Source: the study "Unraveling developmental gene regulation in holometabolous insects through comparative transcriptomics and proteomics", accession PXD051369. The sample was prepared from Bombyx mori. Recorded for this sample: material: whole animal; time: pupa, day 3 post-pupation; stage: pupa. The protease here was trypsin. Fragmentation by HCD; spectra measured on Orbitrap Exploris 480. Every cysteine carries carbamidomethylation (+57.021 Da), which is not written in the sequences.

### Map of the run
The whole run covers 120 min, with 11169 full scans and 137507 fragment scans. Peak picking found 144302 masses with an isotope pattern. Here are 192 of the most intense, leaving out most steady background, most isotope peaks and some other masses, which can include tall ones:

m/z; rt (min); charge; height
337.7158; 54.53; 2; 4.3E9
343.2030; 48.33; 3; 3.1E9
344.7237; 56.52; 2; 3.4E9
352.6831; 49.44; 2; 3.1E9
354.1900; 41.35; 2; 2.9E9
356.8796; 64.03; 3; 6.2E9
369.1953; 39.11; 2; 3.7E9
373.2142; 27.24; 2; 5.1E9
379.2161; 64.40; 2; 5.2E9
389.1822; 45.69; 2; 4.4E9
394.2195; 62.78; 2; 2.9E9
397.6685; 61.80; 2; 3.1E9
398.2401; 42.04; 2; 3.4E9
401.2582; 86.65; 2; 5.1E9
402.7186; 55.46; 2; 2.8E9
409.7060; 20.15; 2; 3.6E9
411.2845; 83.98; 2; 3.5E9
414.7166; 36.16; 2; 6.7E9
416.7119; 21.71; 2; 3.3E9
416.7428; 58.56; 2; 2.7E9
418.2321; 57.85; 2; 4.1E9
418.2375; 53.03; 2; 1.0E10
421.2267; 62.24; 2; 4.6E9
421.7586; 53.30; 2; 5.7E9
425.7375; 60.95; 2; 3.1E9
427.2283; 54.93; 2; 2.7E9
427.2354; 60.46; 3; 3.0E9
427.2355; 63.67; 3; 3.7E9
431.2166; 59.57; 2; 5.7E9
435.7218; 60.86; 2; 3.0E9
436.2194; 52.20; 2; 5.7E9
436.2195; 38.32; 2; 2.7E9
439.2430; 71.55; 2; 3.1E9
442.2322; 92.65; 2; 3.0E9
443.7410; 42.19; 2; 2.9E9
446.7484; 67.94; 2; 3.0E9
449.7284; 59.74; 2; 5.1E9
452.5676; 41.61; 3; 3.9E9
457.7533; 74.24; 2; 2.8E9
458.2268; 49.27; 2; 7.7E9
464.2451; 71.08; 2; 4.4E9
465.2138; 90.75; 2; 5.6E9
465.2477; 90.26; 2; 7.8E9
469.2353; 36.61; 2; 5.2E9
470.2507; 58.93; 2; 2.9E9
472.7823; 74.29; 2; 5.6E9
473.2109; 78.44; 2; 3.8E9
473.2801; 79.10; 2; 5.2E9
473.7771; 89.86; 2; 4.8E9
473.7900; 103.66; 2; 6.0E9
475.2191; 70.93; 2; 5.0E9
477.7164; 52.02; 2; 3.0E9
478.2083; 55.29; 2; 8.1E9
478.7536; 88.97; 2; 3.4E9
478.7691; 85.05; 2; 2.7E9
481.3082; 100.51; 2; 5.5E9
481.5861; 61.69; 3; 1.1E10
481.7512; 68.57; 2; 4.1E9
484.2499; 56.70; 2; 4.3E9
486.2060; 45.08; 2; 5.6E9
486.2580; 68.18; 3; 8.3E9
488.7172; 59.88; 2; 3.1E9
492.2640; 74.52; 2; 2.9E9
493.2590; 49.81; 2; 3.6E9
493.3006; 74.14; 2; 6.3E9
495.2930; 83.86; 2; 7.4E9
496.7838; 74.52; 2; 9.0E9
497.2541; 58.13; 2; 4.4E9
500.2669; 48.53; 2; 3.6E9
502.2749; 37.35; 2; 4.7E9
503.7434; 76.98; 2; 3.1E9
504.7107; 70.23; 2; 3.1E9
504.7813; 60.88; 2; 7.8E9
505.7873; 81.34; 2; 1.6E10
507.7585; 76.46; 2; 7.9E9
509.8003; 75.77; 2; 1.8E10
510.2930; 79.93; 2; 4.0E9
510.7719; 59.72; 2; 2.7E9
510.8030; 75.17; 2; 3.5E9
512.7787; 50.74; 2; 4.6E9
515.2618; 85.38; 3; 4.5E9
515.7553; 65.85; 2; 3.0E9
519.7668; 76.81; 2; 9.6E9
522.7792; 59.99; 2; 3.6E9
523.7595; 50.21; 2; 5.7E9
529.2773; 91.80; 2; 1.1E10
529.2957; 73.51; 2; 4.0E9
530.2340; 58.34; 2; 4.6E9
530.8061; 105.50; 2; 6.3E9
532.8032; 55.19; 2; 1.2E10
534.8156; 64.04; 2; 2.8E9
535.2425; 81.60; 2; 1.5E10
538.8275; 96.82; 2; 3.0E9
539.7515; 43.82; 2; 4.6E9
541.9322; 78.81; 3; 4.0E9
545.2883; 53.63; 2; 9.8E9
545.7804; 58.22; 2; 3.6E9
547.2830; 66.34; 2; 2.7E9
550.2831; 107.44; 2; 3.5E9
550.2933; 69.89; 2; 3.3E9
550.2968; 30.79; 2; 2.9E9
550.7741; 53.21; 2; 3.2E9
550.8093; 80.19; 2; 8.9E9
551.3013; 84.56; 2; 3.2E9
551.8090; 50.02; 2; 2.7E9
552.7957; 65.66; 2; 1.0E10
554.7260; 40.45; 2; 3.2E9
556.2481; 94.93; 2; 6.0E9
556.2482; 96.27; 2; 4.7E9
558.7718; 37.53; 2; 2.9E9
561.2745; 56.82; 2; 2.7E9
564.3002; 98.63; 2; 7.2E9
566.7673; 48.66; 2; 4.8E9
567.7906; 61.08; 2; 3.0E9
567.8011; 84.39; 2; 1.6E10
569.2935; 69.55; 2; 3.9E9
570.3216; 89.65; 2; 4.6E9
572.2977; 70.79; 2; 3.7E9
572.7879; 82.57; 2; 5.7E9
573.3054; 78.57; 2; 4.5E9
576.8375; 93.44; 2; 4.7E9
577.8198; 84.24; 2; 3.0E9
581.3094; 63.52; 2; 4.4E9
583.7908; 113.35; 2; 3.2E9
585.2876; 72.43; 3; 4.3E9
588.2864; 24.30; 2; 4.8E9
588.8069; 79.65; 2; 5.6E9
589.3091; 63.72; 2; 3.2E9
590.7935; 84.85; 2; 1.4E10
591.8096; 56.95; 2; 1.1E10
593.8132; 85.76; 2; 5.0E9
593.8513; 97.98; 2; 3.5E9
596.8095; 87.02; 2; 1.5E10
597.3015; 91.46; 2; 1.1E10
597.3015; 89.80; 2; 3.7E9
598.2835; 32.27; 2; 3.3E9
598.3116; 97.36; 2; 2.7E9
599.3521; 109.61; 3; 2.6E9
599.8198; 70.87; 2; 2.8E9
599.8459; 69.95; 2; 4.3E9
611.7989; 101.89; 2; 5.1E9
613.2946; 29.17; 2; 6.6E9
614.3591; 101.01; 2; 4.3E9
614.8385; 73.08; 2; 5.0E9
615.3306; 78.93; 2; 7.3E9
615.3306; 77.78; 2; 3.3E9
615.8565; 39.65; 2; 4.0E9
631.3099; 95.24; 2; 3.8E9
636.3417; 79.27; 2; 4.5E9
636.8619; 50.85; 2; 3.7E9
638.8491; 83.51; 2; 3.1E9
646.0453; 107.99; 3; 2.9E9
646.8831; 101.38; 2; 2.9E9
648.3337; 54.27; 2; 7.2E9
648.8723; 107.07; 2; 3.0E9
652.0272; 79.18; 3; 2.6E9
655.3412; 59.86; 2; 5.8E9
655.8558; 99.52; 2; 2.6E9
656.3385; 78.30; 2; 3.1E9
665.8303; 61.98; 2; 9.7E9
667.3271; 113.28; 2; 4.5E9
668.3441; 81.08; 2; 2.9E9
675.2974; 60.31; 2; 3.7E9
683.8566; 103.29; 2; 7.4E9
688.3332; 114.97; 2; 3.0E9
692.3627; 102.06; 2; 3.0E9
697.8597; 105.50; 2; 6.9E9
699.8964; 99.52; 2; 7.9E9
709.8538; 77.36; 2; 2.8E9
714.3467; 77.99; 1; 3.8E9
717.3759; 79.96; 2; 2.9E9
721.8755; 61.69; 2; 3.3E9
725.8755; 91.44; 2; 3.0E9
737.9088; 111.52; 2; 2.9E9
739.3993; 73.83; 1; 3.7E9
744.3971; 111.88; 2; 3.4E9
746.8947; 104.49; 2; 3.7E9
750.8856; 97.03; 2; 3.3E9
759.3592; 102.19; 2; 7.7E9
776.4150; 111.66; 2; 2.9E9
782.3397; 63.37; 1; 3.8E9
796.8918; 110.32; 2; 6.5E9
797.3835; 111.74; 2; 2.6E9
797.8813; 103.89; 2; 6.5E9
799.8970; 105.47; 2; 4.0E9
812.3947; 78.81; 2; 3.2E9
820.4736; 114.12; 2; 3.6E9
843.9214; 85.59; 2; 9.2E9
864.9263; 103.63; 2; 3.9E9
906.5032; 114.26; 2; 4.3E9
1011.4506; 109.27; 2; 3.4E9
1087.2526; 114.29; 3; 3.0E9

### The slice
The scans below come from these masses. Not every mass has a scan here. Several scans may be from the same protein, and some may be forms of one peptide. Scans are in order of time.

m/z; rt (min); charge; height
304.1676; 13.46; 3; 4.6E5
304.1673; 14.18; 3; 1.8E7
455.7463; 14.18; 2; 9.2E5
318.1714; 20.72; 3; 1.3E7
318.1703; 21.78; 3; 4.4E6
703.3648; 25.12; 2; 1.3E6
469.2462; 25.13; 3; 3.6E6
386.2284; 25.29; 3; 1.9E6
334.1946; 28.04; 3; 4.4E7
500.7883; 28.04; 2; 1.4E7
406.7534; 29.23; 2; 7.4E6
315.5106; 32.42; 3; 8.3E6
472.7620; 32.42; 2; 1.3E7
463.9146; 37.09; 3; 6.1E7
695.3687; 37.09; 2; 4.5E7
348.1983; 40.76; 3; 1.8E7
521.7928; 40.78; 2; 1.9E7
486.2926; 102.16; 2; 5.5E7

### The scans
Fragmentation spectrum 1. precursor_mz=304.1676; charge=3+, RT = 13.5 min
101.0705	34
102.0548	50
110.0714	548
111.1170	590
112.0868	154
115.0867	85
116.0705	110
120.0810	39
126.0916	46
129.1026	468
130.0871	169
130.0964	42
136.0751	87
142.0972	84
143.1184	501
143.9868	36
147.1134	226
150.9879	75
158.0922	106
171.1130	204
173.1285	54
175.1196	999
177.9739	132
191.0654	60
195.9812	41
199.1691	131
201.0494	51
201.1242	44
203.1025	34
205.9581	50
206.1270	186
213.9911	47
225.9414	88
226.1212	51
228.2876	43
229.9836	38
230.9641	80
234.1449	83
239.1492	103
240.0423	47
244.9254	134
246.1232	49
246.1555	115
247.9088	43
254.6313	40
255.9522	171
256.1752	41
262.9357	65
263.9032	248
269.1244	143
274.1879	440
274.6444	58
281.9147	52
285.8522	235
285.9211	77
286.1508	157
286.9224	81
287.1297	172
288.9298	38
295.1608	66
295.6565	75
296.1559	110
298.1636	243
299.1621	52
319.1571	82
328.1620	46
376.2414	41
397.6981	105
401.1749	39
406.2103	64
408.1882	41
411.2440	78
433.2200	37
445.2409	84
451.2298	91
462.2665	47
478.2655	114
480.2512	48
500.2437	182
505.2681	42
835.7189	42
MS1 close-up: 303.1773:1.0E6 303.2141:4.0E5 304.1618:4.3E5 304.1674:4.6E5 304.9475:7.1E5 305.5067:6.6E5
Proposed sequence: VREDHVR 0.99
What each peak is:
102.0548 imm. E
110.0714 imm. H
112.0868 imm. R-17
120.0810 b2-17(2+)
158.0922 y1-17
175.1196 y1
206.1270 y3(2+)
239.1492 b2-17
254.6313 y4-18(2+)
256.1752 b2
274.1879 y2
298.1636 prec-18(3+)
319.1571 b5(2+)
328.1620 y5(2+)
397.6981 y6-17(2+)
406.2103 y6(2+)
411.2440 y3
500.2437 b4

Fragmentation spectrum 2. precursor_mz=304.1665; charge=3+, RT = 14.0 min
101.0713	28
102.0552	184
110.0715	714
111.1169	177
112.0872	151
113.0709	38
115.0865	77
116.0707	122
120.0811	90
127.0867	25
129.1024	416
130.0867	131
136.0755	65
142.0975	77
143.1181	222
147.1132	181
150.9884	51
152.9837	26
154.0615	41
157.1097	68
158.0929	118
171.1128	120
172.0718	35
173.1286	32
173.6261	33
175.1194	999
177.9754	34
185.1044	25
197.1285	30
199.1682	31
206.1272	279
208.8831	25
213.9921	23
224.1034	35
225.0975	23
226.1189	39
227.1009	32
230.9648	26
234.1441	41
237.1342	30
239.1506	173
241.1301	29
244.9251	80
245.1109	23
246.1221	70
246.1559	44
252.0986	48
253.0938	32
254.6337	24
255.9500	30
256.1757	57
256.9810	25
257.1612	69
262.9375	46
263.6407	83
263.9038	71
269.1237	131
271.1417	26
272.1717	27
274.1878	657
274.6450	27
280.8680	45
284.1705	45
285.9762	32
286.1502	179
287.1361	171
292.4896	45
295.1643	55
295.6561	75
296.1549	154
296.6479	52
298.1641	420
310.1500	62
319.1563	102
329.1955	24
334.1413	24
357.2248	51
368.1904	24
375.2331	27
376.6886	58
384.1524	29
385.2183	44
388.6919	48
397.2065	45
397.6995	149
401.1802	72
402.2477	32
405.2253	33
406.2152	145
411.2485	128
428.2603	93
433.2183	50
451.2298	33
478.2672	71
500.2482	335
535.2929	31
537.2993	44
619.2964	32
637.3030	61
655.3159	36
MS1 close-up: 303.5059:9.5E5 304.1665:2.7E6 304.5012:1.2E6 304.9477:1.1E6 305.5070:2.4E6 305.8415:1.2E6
Same precursor as scan 1. The peaks in common include scan 1's b2, b4, b5(2+), y1, y2, y3, y3(2+) and y6(2+).
Proposed sequence: VREDHVR 0.99
What each peak is:
102.0552 imm. E
110.0715 imm. H
112.0872 imm. R-17
120.0811 b2-17(2+)
157.1097 y1-18
158.0929 y1-17
175.1194 y1
206.1272 y3(2+)
225.0975 internal-DH-28
237.1342 internal-HV
239.1506 b2-17
253.0938 internal-DH
254.6337 y4-18(2+)
256.1757 b2
257.1612 y2-17
263.6407 y4(2+)
271.1417 y6(3+)
274.1878 y2
286.1502 internal-RE
298.1641 prec-18(3+)
310.1500 b5-18(2+)
319.1563 b5(2+)
357.2248 a3
368.1904 b3-17
385.2183 b3
397.2065 y6-18(2+)
397.6995 y6-17(2+)
401.1802 internal-RED
406.2152 y6(2+)
411.2485 y3
500.2482 b4
619.2964 b5-18
637.3030 b5
655.3159 y5

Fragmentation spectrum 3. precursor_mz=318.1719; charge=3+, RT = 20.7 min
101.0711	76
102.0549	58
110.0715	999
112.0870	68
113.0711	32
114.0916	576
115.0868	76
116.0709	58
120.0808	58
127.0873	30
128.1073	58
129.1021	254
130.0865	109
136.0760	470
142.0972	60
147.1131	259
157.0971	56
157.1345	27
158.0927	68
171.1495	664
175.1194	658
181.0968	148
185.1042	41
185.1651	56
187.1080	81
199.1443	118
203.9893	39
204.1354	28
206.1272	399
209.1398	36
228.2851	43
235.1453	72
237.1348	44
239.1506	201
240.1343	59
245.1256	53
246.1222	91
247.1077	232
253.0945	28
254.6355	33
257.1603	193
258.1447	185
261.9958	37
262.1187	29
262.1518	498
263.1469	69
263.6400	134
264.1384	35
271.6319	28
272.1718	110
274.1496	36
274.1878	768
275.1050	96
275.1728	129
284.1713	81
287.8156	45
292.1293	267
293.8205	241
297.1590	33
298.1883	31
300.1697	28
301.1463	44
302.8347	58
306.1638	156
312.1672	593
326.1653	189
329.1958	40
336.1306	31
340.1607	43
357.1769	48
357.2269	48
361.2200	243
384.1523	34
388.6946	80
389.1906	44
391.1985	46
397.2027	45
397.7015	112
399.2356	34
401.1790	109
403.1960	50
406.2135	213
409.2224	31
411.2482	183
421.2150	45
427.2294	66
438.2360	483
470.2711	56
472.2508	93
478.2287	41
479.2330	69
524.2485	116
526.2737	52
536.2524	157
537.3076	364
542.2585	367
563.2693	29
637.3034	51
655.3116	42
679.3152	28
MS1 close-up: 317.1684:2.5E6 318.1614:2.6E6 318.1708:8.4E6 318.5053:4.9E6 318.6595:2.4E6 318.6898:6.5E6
Against scan 1, the neutral mass is about 42.01 Da heavier. The peaks in common include scan 1's y1, y2, y3, y3(2+) and y6(2+). Shifted by that mass, divided by the ion's charge: scan 1's b2 to 298.1883, b4 to 542.2585, b5(2+) to 340.1607.
Proposed sequence: [+42.0106]-VREDHVR 0.85
What each peak is:
102.0549 imm. E
110.0715 imm. H
112.0870 imm. R-17
114.0916 a1
158.0927 y1-17
175.1194 y1
206.1272 y3(2+)
209.1398 internal-HV-28
237.1348 internal-HV
253.0945 internal-DH
254.6355 y4-18(2+)
257.1603 y2-17
263.6400 y4(2+)
271.6319 b4(2+)
274.1878 y2
298.1883 b2
312.1672 prec-18(3+)
340.1607 b5(2+)
397.2027 y6-18(2+)
397.7015 y6-17(2+)
399.2356 a3
401.1790 internal-RED
406.2135 y6(2+)
409.2224 b3-18
411.2482 y3
427.2294 b3
524.2485 b4-18
526.2737 y4
542.2585 b4
637.3034 y5-18
655.3116 y5
679.3152 b5

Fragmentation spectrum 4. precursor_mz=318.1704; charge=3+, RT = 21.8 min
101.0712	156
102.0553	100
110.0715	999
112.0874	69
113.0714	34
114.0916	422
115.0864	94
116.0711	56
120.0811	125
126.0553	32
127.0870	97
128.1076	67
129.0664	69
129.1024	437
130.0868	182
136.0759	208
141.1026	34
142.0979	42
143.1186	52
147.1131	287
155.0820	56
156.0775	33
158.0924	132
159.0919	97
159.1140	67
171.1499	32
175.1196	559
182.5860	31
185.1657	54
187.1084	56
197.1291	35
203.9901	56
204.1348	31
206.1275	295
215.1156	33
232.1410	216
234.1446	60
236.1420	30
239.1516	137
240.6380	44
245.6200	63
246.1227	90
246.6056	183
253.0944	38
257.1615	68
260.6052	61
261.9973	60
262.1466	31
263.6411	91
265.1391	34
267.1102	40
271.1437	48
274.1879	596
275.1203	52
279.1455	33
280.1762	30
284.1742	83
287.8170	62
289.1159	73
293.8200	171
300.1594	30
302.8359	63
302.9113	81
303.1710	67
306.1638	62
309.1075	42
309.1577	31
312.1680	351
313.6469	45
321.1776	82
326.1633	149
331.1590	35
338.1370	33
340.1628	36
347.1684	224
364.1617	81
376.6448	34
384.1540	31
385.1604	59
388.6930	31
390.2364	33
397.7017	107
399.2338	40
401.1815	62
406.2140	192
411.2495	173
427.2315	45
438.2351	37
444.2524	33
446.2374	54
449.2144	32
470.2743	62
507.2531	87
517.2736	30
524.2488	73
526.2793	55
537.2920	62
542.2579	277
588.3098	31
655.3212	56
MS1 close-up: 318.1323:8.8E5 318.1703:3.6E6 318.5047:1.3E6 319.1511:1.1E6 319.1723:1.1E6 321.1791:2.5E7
The same precursor as scan 3. Recurring here: scan 3's y1, y2, y3, y3(2+), y4, y4(2+), y5 and y6(2+).
Proposed sequence: [+42.0106]-VREDHVR 0.90
What each peak is:
102.0553 imm. E
110.0715 imm. H
112.0874 imm. R-17
114.0916 a1
158.0924 y1-17
175.1196 y1
206.1275 y3(2+)
253.0944 internal-DH
257.1615 y2-17
263.6411 y4(2+)
271.1437 y6(3+)
274.1879 y2
280.1762 b2-18
312.1680 prec-18(3+)
331.1590 b5-18(2+)
340.1628 b5(2+)
397.7017 y6-17(2+)
399.2338 a3
401.1815 internal-RED
406.2140 y6(2+)
411.2495 y3
427.2315 b3
524.2488 b4-18
526.2793 y4
542.2579 b4
655.3212 y5

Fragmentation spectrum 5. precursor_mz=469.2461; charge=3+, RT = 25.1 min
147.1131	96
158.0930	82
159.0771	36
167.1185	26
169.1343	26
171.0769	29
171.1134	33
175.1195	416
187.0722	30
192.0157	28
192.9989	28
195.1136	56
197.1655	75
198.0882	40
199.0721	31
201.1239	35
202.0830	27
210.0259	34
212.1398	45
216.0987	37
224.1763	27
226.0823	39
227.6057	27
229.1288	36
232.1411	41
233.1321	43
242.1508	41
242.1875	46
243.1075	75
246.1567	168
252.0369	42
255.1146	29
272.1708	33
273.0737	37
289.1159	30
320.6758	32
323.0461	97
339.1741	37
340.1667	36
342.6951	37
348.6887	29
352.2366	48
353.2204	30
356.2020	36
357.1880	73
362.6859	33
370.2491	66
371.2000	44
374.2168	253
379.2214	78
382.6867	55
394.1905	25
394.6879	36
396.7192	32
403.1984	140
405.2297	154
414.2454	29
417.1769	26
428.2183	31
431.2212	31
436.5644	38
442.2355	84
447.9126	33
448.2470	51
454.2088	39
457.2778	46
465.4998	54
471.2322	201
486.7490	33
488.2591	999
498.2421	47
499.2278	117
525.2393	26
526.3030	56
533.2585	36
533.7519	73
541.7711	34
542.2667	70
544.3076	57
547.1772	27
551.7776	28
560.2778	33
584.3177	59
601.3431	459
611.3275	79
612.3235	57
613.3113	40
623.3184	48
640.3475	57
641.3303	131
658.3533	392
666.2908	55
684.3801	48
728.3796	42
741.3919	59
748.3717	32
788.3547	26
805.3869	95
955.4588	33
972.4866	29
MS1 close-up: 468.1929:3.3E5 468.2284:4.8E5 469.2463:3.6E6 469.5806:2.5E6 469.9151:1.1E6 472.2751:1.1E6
Proposed sequence: KIQSSNM[+15.9949]LNQAR 0.99
What each peak is:
158.0930 y1-17
175.1195 y1
198.0882 internal-QS-18
202.0830 internal-SN
216.0987 internal-QS
224.1763 b2-18
229.1288 y2-17
242.1508 internal-IQ
242.1875 b2
243.1075 internal-NQ
246.1567 y2
289.1159 internal-SSN
320.6758 b6-18(2+)
352.2366 b3-18
353.2204 b3-17
356.2020 y3-18
357.1880 y3-17
370.2491 b3
374.2168 y3
394.1905 b7-18(2+)
394.6879 b7-17(2+)
403.1984 b7(2+)
417.1769 internal-QSSN
447.9126 prec-64(3+)
448.2470 prec-64(3+) isotope
457.2778 b4
471.2322 y4-17
488.2591 y4
526.3030 b5-18
544.3076 b5
584.3177 y5-17
601.3431 y5
640.3475 b6-18
641.3303 b6-17
658.3533 b6
684.3801 y6-64
741.3919 b7-64
748.3717 y6
805.3869 b7
972.4866 y9-64

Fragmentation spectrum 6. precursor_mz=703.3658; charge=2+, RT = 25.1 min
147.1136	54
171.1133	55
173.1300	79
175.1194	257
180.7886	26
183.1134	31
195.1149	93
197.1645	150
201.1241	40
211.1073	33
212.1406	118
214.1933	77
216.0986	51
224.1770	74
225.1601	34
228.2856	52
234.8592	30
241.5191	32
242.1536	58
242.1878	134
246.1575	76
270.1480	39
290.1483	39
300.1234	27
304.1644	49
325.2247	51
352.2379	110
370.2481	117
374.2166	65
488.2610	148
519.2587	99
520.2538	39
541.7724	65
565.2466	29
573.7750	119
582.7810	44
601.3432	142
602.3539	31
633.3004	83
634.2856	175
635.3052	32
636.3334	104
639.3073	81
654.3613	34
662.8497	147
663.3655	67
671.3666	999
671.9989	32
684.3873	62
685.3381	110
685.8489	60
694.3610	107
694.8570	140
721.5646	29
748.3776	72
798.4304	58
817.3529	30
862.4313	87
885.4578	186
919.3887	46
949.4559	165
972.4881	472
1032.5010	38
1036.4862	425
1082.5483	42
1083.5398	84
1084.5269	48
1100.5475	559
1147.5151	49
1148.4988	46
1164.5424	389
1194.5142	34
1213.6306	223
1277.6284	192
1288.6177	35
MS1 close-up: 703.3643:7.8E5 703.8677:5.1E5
The same neutral mass as scan 5, in a different charge state and at about the same time. Recurring here: that scan's b2, b3, y1, y2, y3, y4, y5 and y6.
Proposed sequence: KIQSSNM[+15.9949]LNQAR 0.99
What each peak is:
175.1194 y1
214.1933 a2
224.1770 b2-18
225.1601 b2-17
242.1878 b2
246.1575 y2
352.2379 b3-18
370.2481 b3
374.2166 y3
488.2610 y4
573.7750 y10-18(2+)
582.7810 y10(2+)
601.3432 y5
639.3073 y11(2+)
671.3666 prec-64(2+)
694.3610 prec-18(2+)
694.8570 prec-17(2+)
748.3776 y6
862.4313 y7
885.4578 y8-64
949.4559 y8
972.4881 y9-64
1032.5010 b9
1036.4862 y9
1100.5475 y10-64
1147.5151 y10-17
1164.5424 y10
1213.6306 y11-64
1277.6284 y11

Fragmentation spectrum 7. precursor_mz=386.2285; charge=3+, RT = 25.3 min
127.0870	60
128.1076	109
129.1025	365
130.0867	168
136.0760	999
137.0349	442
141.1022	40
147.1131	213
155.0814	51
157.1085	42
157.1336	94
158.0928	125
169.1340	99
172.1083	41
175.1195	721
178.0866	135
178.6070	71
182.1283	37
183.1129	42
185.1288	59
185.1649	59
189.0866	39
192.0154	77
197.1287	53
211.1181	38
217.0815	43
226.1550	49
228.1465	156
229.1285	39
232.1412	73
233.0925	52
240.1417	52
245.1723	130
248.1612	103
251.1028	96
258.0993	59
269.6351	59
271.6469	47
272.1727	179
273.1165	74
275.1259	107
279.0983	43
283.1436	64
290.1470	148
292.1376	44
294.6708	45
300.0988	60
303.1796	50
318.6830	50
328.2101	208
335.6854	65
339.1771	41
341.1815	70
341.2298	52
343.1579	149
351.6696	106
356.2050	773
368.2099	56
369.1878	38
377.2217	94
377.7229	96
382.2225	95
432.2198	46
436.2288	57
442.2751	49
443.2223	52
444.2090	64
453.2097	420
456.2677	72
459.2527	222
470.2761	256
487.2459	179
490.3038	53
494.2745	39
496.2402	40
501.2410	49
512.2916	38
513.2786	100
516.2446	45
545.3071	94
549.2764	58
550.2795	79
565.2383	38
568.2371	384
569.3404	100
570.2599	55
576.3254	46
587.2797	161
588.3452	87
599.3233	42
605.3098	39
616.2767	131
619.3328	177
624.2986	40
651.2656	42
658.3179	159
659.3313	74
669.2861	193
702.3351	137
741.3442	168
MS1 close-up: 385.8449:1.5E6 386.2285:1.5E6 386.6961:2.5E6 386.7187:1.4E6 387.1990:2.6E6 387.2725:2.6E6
Proposed sequence: RLAEVPKDTK 0.90
What each peak is:
127.0870 b2-17(2+)
129.1025 y1-18
130.0867 y1-17
147.1131 y1
248.1612 y2
294.6708 y5(2+)
341.2298 b3
442.2751 a4
470.2761 b4
569.3404 b5
Likely also present: RAQMTDYDR [z=3] - y1 175.1195, b2 228.1465, y2 290.1470, b3 356.2050, y3 453.2097, b4 487.2459, y4 568.2371, y5 669.2861

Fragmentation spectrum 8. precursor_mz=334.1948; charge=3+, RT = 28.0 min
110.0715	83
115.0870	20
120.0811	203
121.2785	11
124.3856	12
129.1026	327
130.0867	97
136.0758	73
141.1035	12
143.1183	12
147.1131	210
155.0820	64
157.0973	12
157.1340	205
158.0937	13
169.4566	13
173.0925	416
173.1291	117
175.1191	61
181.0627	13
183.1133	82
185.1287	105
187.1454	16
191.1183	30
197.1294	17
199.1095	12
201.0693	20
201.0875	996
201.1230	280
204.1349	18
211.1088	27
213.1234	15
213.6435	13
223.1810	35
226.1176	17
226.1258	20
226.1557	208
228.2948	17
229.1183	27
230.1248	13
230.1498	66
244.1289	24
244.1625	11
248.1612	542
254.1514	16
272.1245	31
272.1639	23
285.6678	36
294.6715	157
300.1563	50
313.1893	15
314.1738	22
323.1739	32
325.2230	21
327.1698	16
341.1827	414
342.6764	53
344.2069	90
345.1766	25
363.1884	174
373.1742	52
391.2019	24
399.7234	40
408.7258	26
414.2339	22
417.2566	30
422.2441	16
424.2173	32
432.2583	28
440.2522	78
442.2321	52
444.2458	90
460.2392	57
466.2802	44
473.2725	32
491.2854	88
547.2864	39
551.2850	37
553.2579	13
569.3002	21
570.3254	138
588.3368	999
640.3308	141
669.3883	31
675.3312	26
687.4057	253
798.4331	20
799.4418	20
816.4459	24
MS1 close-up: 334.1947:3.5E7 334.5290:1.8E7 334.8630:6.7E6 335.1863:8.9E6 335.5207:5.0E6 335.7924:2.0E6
Compared with scan 7, this peptide measures about 156.10 Da lighter. Recurring here: that scan's y1, y2 and y5(2+). Shifted by that mass: that scan's b3 to 185.1287 (b2 here), b4 to 314.1738 (b3 here).
Proposed sequence: LAEVPKDTK 0.99
What each peak is:
129.1026 y1-18
130.0867 y1-17
147.1131 y1
157.1340 a2
173.0925 y3-18(2+)
185.1287 b2
197.1294 internal-VP
201.0875 internal-AE
201.1230 internal-EV-28
211.1088 internal-EV-18
226.1557 internal-PK
229.1183 internal-EV
230.1498 y2-18
244.1289 internal-KD
248.1612 y2
285.6678 y5-18(2+)
294.6715 y5(2+)
300.1563 internal-AEV
314.1738 b3
325.2230 internal-VPK
341.1827 internal-PKD
344.2069 y6(2+)
345.1766 y3-18
363.1884 y3
399.7234 y7-18(2+)
408.7258 y7(2+)
440.2522 internal-VPKD
442.2321 internal-PKDT
444.2458 y8(2+)
473.2725 y4-18
491.2854 y4
570.3254 y5-18
588.3368 y5
669.3883 y6-18
687.4057 y6
798.4331 y7-18
799.4418 y7-18 isotope
816.4459 y7

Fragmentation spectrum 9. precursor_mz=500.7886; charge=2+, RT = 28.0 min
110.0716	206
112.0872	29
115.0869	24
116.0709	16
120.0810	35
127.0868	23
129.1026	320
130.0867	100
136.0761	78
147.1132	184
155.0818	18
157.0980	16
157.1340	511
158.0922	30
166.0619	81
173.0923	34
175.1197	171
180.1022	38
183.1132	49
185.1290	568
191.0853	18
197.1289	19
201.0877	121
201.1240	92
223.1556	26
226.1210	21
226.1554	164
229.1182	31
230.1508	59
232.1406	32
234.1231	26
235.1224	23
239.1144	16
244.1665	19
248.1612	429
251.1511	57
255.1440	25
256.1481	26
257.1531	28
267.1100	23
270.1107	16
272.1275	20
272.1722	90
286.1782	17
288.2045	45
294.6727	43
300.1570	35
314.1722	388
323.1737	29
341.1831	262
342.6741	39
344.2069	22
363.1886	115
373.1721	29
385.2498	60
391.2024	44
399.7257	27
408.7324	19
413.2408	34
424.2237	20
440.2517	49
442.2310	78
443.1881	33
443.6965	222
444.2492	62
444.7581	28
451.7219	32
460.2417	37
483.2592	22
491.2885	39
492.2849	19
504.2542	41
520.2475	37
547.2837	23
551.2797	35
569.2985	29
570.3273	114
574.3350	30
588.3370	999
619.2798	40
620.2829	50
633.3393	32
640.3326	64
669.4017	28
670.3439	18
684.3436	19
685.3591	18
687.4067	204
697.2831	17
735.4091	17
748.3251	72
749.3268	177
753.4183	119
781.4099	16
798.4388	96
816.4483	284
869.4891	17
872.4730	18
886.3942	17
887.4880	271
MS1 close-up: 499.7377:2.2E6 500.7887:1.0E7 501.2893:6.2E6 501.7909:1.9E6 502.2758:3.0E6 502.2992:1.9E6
Same neutral mass as scan 8, in a different charge state and at about the same time. Recurring here: scan 8's y4, y5, y5(2+), y6, y6(2+), y7, y7(2+) and y8(2+).
Proposed sequence: LAEVPKDTK 0.99
What each peak is:
129.1026 y1-18
130.0867 y1-17
147.1132 y1
157.1340 a2
173.0923 internal-AE-28
185.1290 b2
197.1289 internal-VP
201.0877 internal-AE
201.1240 internal-EV-28
226.1554 internal-PK
229.1182 internal-EV
230.1508 y2-18
248.1612 y2
286.1782 a3
294.6727 y5(2+)
300.1570 internal-AEV
314.1722 b3
341.1831 internal-PKD
344.2069 y6(2+)
363.1886 y3
399.7257 y7-18(2+)
408.7324 y7(2+)
413.2408 b4
440.2517 internal-VPKD
442.2310 internal-PKDT
444.2492 y8(2+)
491.2885 y4
492.2849 b5-18
570.3273 y5-18
588.3370 y5
669.4017 y6-18
687.4067 y6
735.4091 b7-18
753.4183 b7
798.4388 y7-18
816.4483 y7
887.4880 y8

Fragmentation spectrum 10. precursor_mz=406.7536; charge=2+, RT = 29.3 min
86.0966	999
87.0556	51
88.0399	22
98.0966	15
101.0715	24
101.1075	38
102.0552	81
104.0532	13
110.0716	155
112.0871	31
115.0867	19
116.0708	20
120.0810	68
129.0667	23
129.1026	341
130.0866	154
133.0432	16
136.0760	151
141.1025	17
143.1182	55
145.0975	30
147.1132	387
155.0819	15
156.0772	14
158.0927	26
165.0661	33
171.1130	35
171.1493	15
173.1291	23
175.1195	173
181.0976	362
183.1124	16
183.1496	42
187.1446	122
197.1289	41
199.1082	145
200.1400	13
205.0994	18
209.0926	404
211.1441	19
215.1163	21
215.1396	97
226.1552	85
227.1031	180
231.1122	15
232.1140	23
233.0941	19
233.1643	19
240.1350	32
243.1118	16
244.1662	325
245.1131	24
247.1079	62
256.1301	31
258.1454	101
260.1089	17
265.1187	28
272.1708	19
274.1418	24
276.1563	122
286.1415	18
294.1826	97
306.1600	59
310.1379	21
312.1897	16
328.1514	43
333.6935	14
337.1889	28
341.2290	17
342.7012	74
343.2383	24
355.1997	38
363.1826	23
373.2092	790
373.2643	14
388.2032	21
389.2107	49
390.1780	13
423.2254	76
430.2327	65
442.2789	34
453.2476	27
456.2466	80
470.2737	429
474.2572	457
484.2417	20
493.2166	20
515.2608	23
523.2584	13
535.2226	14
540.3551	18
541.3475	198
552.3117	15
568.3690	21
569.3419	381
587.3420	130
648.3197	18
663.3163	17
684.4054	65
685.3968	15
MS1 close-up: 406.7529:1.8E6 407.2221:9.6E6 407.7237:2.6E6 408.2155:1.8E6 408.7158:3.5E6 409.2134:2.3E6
Compared with scan 7, the neutral mass is about 344.17 Da lighter. Recurring here: scan 7's b3, b4, b5 and y1.
Proposed sequence: RLAEVPK 0.85
What each peak is:
86.0966 imm. L/I
101.1075 imm. K
102.0552 imm. E
112.0871 imm. R-17
129.1026 y1-18
130.0866 y1-17
147.1132 y1
226.1552 y2-18
244.1662 y2
341.2290 b3
343.2383 y3
442.2789 a4
453.2476 b4-17
470.2737 b4
541.3475 a5
552.3117 b5-17
569.3419 b5

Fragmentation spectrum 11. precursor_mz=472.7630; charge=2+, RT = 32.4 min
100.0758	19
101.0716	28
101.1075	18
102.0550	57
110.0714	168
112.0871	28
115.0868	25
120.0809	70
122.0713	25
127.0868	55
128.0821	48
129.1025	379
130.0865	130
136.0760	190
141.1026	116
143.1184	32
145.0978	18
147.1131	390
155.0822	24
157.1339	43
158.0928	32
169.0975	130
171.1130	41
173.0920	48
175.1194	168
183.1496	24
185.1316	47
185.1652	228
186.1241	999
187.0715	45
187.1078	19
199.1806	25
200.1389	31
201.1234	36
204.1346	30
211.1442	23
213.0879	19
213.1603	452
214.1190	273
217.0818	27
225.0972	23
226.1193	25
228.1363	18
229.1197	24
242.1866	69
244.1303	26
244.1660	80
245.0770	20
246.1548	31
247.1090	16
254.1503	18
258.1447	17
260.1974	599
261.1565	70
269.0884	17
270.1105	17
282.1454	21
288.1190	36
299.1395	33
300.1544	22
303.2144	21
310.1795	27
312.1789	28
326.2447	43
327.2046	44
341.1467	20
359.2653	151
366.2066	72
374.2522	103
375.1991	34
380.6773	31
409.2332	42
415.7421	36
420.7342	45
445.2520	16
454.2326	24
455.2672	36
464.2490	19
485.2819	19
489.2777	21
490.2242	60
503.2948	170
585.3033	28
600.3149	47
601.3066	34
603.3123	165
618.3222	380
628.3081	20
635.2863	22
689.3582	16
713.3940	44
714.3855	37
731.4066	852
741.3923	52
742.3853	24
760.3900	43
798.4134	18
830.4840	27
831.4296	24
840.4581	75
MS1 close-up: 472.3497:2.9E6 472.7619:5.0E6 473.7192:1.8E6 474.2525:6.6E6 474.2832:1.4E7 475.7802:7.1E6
Proposed sequence: NVLDEARK 0.99
What each peak is:
101.1075 imm. K
102.0550 imm. E
112.0871 imm. R-17
129.1025 y1-18
130.0865 y1-17
147.1131 y1
185.1652 internal-VL-28
186.1241 a2
201.1234 internal-LD-28
213.1603 internal-VL
214.1190 b2
217.0818 internal-DE-28
229.1197 internal-LD
245.0770 internal-DE
303.2144 y2
310.1795 b3-17
327.2046 b3
366.2066 y6(2+)
374.2522 y3
415.7421 y7(2+)
464.2490 prec-17(2+)
485.2819 y4-18
503.2948 y4
600.3149 y5-18
618.3222 y5
713.3940 y6-18
714.3855 y6-17
731.4066 y6
798.4134 b7

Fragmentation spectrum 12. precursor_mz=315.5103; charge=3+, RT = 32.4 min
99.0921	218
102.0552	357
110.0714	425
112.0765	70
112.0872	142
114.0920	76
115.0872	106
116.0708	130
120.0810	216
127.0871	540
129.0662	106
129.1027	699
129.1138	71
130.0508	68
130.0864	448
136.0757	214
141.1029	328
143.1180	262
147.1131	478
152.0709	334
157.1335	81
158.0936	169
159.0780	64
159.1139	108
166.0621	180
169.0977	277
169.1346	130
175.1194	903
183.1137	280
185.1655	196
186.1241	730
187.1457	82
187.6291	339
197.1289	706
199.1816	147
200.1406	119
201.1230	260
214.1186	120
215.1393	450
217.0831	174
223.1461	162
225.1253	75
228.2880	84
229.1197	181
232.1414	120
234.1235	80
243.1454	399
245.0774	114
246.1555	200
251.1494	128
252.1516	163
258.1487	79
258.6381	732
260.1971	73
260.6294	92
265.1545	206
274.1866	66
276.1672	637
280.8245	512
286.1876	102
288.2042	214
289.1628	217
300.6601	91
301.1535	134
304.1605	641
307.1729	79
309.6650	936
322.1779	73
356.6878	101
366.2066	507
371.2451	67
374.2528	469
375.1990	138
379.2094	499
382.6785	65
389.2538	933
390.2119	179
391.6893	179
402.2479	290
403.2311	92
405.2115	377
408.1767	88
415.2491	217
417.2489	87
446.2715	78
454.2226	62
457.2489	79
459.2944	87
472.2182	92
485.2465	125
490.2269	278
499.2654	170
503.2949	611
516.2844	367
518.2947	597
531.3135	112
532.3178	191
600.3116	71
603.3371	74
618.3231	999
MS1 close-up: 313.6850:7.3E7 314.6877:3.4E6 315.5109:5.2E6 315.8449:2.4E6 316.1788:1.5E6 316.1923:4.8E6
The same neutral mass as scan 11, at another charge and at about the same time. The peaks in common include that scan's b2, y1, y3, y4, y5 and y6(2+).
Proposed sequence: NVLDEARK 0.99
What each peak is:
102.0552 imm. E
112.0872 imm. R-17
129.1027 y1-18
129.1138 imm. R
130.0864 y1-17
147.1131 y1
186.1241 a2
187.6291 y3(2+)
214.1186 b2
243.1454 y4-18(2+)
252.1516 y4(2+)
286.1876 y2-17
300.6601 y5-18(2+)
301.1535 y5-17(2+)
309.6650 y5(2+)
366.2066 y6(2+)
374.2528 y3
472.2182 internal-DEAR
503.2949 y4
600.3116 y5-18
618.3231 y5

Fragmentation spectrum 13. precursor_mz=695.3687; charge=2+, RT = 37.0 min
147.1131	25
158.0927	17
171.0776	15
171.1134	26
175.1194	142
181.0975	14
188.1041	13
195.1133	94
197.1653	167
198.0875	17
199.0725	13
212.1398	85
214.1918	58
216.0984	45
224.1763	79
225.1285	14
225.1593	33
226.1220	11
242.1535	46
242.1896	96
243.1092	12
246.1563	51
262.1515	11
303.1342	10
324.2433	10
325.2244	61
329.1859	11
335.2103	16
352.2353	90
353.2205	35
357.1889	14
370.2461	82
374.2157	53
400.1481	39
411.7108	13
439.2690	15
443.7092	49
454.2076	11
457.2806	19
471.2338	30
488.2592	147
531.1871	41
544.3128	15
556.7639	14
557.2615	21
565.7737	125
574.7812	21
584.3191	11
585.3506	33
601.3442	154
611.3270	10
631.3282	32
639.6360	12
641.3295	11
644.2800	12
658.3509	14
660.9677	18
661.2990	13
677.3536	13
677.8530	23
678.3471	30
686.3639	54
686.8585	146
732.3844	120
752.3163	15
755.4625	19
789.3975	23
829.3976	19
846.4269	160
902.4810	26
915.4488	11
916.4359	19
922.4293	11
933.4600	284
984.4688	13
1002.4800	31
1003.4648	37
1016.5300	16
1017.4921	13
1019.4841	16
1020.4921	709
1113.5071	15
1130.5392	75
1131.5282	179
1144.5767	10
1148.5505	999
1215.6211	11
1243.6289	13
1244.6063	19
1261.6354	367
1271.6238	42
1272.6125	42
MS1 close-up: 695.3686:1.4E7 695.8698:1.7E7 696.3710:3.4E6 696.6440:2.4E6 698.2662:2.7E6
Relative to scan 5, the neutral mass is about 15.99 Da lighter. Recurring here: that scan's b4, b5, b6, y1, y2, y3, y4 and y5. Shifted by that mass: scan 5's b7 to 789.3975, y6 to 732.3844.
Proposed sequence: KIQSSNMLNQAR 0.99
What each peak is:
158.0927 y1-17
175.1194 y1
188.1041 internal-QS-28
198.0875 internal-QS-18
214.1918 a2
216.0984 internal-QS
224.1763 b2-18
225.1593 b2-17
242.1896 b2
243.1092 internal-NQ
246.1563 y2
329.1859 internal-IQS
352.2353 b3-18
353.2205 b3-17
357.1889 y3-17
370.2461 b3
374.2157 y3
439.2690 b4-18
457.2806 b4
471.2338 y4-17
488.2592 y4
544.3128 b5
565.7737 y10-18(2+)
574.7812 y10(2+)
584.3191 y5-17
601.3442 y5
631.3282 y11(2+)
641.3295 b6-17
658.3509 b6
686.3639 prec-18(2+)
686.8585 prec-17(2+)
732.3844 y6
789.3975 b7
829.3976 y7-17
846.4269 y7
902.4810 b8
915.4488 y8-18
916.4359 y8-17
933.4600 y8
1002.4800 y9-18
1003.4648 y9-17
1016.5300 b9
1020.4921 y9
1130.5392 y10-18
1131.5282 y10-17
1144.5767 b10
1148.5505 y10
1215.6211 b11
1243.6289 y11-18
1244.6063 y11-17
1261.6354 y11

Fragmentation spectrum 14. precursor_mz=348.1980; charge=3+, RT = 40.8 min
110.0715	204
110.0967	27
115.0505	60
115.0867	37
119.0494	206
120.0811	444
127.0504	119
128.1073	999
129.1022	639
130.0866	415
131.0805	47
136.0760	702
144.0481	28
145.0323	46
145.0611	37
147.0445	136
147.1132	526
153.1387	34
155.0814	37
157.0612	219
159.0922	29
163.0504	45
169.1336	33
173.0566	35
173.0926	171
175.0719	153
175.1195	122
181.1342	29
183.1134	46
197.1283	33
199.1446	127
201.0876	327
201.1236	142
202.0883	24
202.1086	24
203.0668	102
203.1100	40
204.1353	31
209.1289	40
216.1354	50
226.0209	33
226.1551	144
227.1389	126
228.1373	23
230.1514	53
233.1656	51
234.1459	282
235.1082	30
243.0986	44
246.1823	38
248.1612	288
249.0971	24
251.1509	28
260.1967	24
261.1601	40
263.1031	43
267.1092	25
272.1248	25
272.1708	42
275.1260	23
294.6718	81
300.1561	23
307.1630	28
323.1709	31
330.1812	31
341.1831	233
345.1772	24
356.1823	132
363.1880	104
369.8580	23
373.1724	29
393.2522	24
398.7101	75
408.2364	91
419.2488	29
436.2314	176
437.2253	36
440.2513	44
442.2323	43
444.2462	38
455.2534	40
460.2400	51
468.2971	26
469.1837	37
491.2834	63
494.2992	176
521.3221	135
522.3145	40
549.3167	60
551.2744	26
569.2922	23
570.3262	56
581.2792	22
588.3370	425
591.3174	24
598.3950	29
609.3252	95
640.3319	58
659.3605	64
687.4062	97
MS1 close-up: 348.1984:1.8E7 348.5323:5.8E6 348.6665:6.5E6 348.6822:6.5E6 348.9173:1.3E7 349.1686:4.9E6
Relative to scan 9, the neutral mass is about 42.01 Da heavier. Shared peaks include that scan's y1, y2, y3, y4, y5, y5(2+), y6 and y8(2+). Shifted by that mass: scan 9's b2 to 227.1389, b3 to 356.1823, b4 to 455.2534.
Proposed sequence: [+42.0106]-LAEVPKDTK 0.90
What each peak is:
128.1073 a1
129.1022 y1-18
130.0866 y1-17
147.1132 y1
173.0926 y3-18(2+)
199.1446 a2
209.1289 b2-18
227.1389 b2
230.1514 y2-18
248.1612 y2
294.6718 y5(2+)
300.1561 internal-AEV
341.1831 internal-PKD
345.1772 y3-18
356.1823 b3
363.1880 y3
440.2513 internal-VPKD
442.2323 internal-PKDT
444.2462 y8(2+)
455.2534 b4
491.2834 y4
570.3262 y5-18
588.3370 y5
687.4062 y6

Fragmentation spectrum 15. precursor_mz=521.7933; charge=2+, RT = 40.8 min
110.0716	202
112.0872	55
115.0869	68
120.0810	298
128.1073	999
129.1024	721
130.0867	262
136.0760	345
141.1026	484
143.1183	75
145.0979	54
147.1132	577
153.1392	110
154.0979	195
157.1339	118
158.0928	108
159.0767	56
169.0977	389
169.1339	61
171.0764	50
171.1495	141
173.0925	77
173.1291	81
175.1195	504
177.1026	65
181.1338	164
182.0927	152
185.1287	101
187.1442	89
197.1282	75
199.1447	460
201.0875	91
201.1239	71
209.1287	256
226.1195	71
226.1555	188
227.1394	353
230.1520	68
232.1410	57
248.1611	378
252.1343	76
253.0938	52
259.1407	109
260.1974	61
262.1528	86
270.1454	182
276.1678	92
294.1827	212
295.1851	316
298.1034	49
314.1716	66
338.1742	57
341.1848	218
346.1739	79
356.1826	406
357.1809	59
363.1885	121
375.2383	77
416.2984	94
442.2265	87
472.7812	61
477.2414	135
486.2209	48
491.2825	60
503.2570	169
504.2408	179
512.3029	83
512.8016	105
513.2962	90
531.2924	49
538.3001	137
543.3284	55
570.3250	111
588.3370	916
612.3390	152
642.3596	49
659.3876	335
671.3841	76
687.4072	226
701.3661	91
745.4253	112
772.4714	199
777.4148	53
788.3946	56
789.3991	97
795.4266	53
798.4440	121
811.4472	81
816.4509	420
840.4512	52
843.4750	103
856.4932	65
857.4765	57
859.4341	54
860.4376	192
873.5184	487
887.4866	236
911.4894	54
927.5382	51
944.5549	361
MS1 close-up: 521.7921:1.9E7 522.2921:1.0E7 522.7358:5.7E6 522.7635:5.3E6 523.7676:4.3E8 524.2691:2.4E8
The same neutral mass as scan 14, at another charge and at about the same time. Shared peaks include that scan's b2, b3, y1, y2, y3, y4, y5 and y6.
Proposed sequence: [+42.0106]-LAEVPKDTK 0.85
What each peak is:
128.1073 a1
129.1024 y1-18
130.0867 y1-17
147.1132 y1
199.1447 a2
209.1287 b2-18
227.1394 b2
230.1520 y2-18
248.1611 y2
338.1742 b3-18
341.1848 internal-PKD
356.1826 b3
363.1885 y3
491.2825 y4
570.3250 y5-18
588.3370 y5
687.4072 y6
777.4148 b7-18
795.4266 b7
798.4440 y7-18
816.4509 y7
887.4866 y8

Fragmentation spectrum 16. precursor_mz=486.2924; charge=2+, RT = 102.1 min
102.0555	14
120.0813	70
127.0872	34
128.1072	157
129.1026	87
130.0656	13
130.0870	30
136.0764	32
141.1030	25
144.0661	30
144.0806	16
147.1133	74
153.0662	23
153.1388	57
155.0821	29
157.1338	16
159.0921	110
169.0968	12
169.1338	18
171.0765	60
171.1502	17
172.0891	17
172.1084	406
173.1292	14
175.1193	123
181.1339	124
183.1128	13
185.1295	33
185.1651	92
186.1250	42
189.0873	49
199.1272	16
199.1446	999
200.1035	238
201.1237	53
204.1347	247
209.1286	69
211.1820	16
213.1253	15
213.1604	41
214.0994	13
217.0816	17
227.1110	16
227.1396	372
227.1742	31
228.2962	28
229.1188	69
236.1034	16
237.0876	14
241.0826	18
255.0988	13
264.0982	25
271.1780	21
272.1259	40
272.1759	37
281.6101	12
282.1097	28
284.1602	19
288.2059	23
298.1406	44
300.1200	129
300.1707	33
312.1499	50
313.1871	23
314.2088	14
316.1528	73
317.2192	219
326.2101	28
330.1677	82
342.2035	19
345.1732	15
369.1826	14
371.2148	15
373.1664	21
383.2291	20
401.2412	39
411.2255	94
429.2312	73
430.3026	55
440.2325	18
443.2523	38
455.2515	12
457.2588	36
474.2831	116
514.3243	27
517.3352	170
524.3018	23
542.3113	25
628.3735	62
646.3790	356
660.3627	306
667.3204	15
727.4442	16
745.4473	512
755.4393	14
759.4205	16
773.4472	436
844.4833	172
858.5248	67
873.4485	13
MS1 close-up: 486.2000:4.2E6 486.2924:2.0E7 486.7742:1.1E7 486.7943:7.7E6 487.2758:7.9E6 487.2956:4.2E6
Proposed sequence: [+42.0106]-ALVESLLGK 0.80
What each peak is:
102.0555 imm. E
129.1026 y1-18
130.0870 y1-17
147.1133 y1
173.1292 internal-SL-28
183.1128 internal-SL-18
185.1651 internal-LV-28
186.1250 y2-18
189.0873 internal-ES-28
199.1446 a2
201.1237 internal-SL
204.1347 y2
209.1286 b2-18
213.1604 internal-LV
217.0816 internal-ES
227.1396 b2
227.1742 internal-LL
229.1188 internal-VE
298.1406 internal-VES-18
314.2088 internal-SLL
316.1528 internal-VES
317.2192 y3
326.2101 b3
330.1677 internal-ESL
342.2035 internal-LVE
430.3026 y4
443.2523 internal-ESLL
455.2515 b4
517.3352 y5
628.3735 y6-18
646.3790 y6
745.4473 y7
858.5248 y8

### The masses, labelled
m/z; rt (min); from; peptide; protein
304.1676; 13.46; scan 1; VREDHVR; V-type proton ATPase subunit E (Q1HPS9)
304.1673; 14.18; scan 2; VREDHVR; V-type proton ATPase subunit E (Q1HPS9)
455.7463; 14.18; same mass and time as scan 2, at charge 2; VREDHVR; V-type proton ATPase subunit E (Q1HPS9)
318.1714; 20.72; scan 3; [+42.0106]-VREDHVR; V-type proton ATPase subunit E (Q1HPS9)
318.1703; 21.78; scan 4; [+42.0106]-VREDHVR; V-type proton ATPase subunit E (Q1HPS9)
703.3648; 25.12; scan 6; KIQSSNM[+15.9949]LNQAR; V-type proton ATPase subunit E (Q1HPS9)
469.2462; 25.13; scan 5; KIQSSNM[+15.9949]LNQAR; V-type proton ATPase subunit E (Q1HPS9)
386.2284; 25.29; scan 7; RLAEVPKDTK; V-type proton ATPase subunit E (Q1HPS9)
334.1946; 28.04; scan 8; LAEVPKDTK; V-type proton ATPase subunit E (Q1HPS9)
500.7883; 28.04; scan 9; LAEVPKDTK; V-type proton ATPase subunit E (Q1HPS9)
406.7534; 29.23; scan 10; RLAEVPK; V-type proton ATPase subunit E (Q1HPS9)
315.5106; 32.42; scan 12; NVLDEARK; V-type proton ATPase subunit E (Q1HPS9)
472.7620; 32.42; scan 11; NVLDEARK; V-type proton ATPase subunit E (Q1HPS9)
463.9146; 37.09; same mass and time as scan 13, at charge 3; KIQSSNMLNQAR; V-type proton ATPase subunit E (Q1HPS9)
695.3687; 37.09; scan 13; KIQSSNMLNQAR; V-type proton ATPase subunit E (Q1HPS9)
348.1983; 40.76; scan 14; [+42.0106]-LAEVPKDTK; V-type proton ATPase subunit E (Q1HPS9)
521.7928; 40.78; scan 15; [+42.0106]-LAEVPKDTK; V-type proton ATPase subunit E (Q1HPS9)
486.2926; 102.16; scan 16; [+42.0106]-ALVESLLGK (uncertain); V-type proton ATPase subunit E (Q1HPS9), if the peptide is right

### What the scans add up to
- Scans 1, 2, 3, 4, 5, 6, 7, 8, 9, 10, 11, 12, 13, 14 and 15: 6 peptides of V-type proton ATPase subunit E (732990, Q1HPS9). These scans cover residues 69-80 and 86-110 of its 226 residues. Scan 16 may belong here too.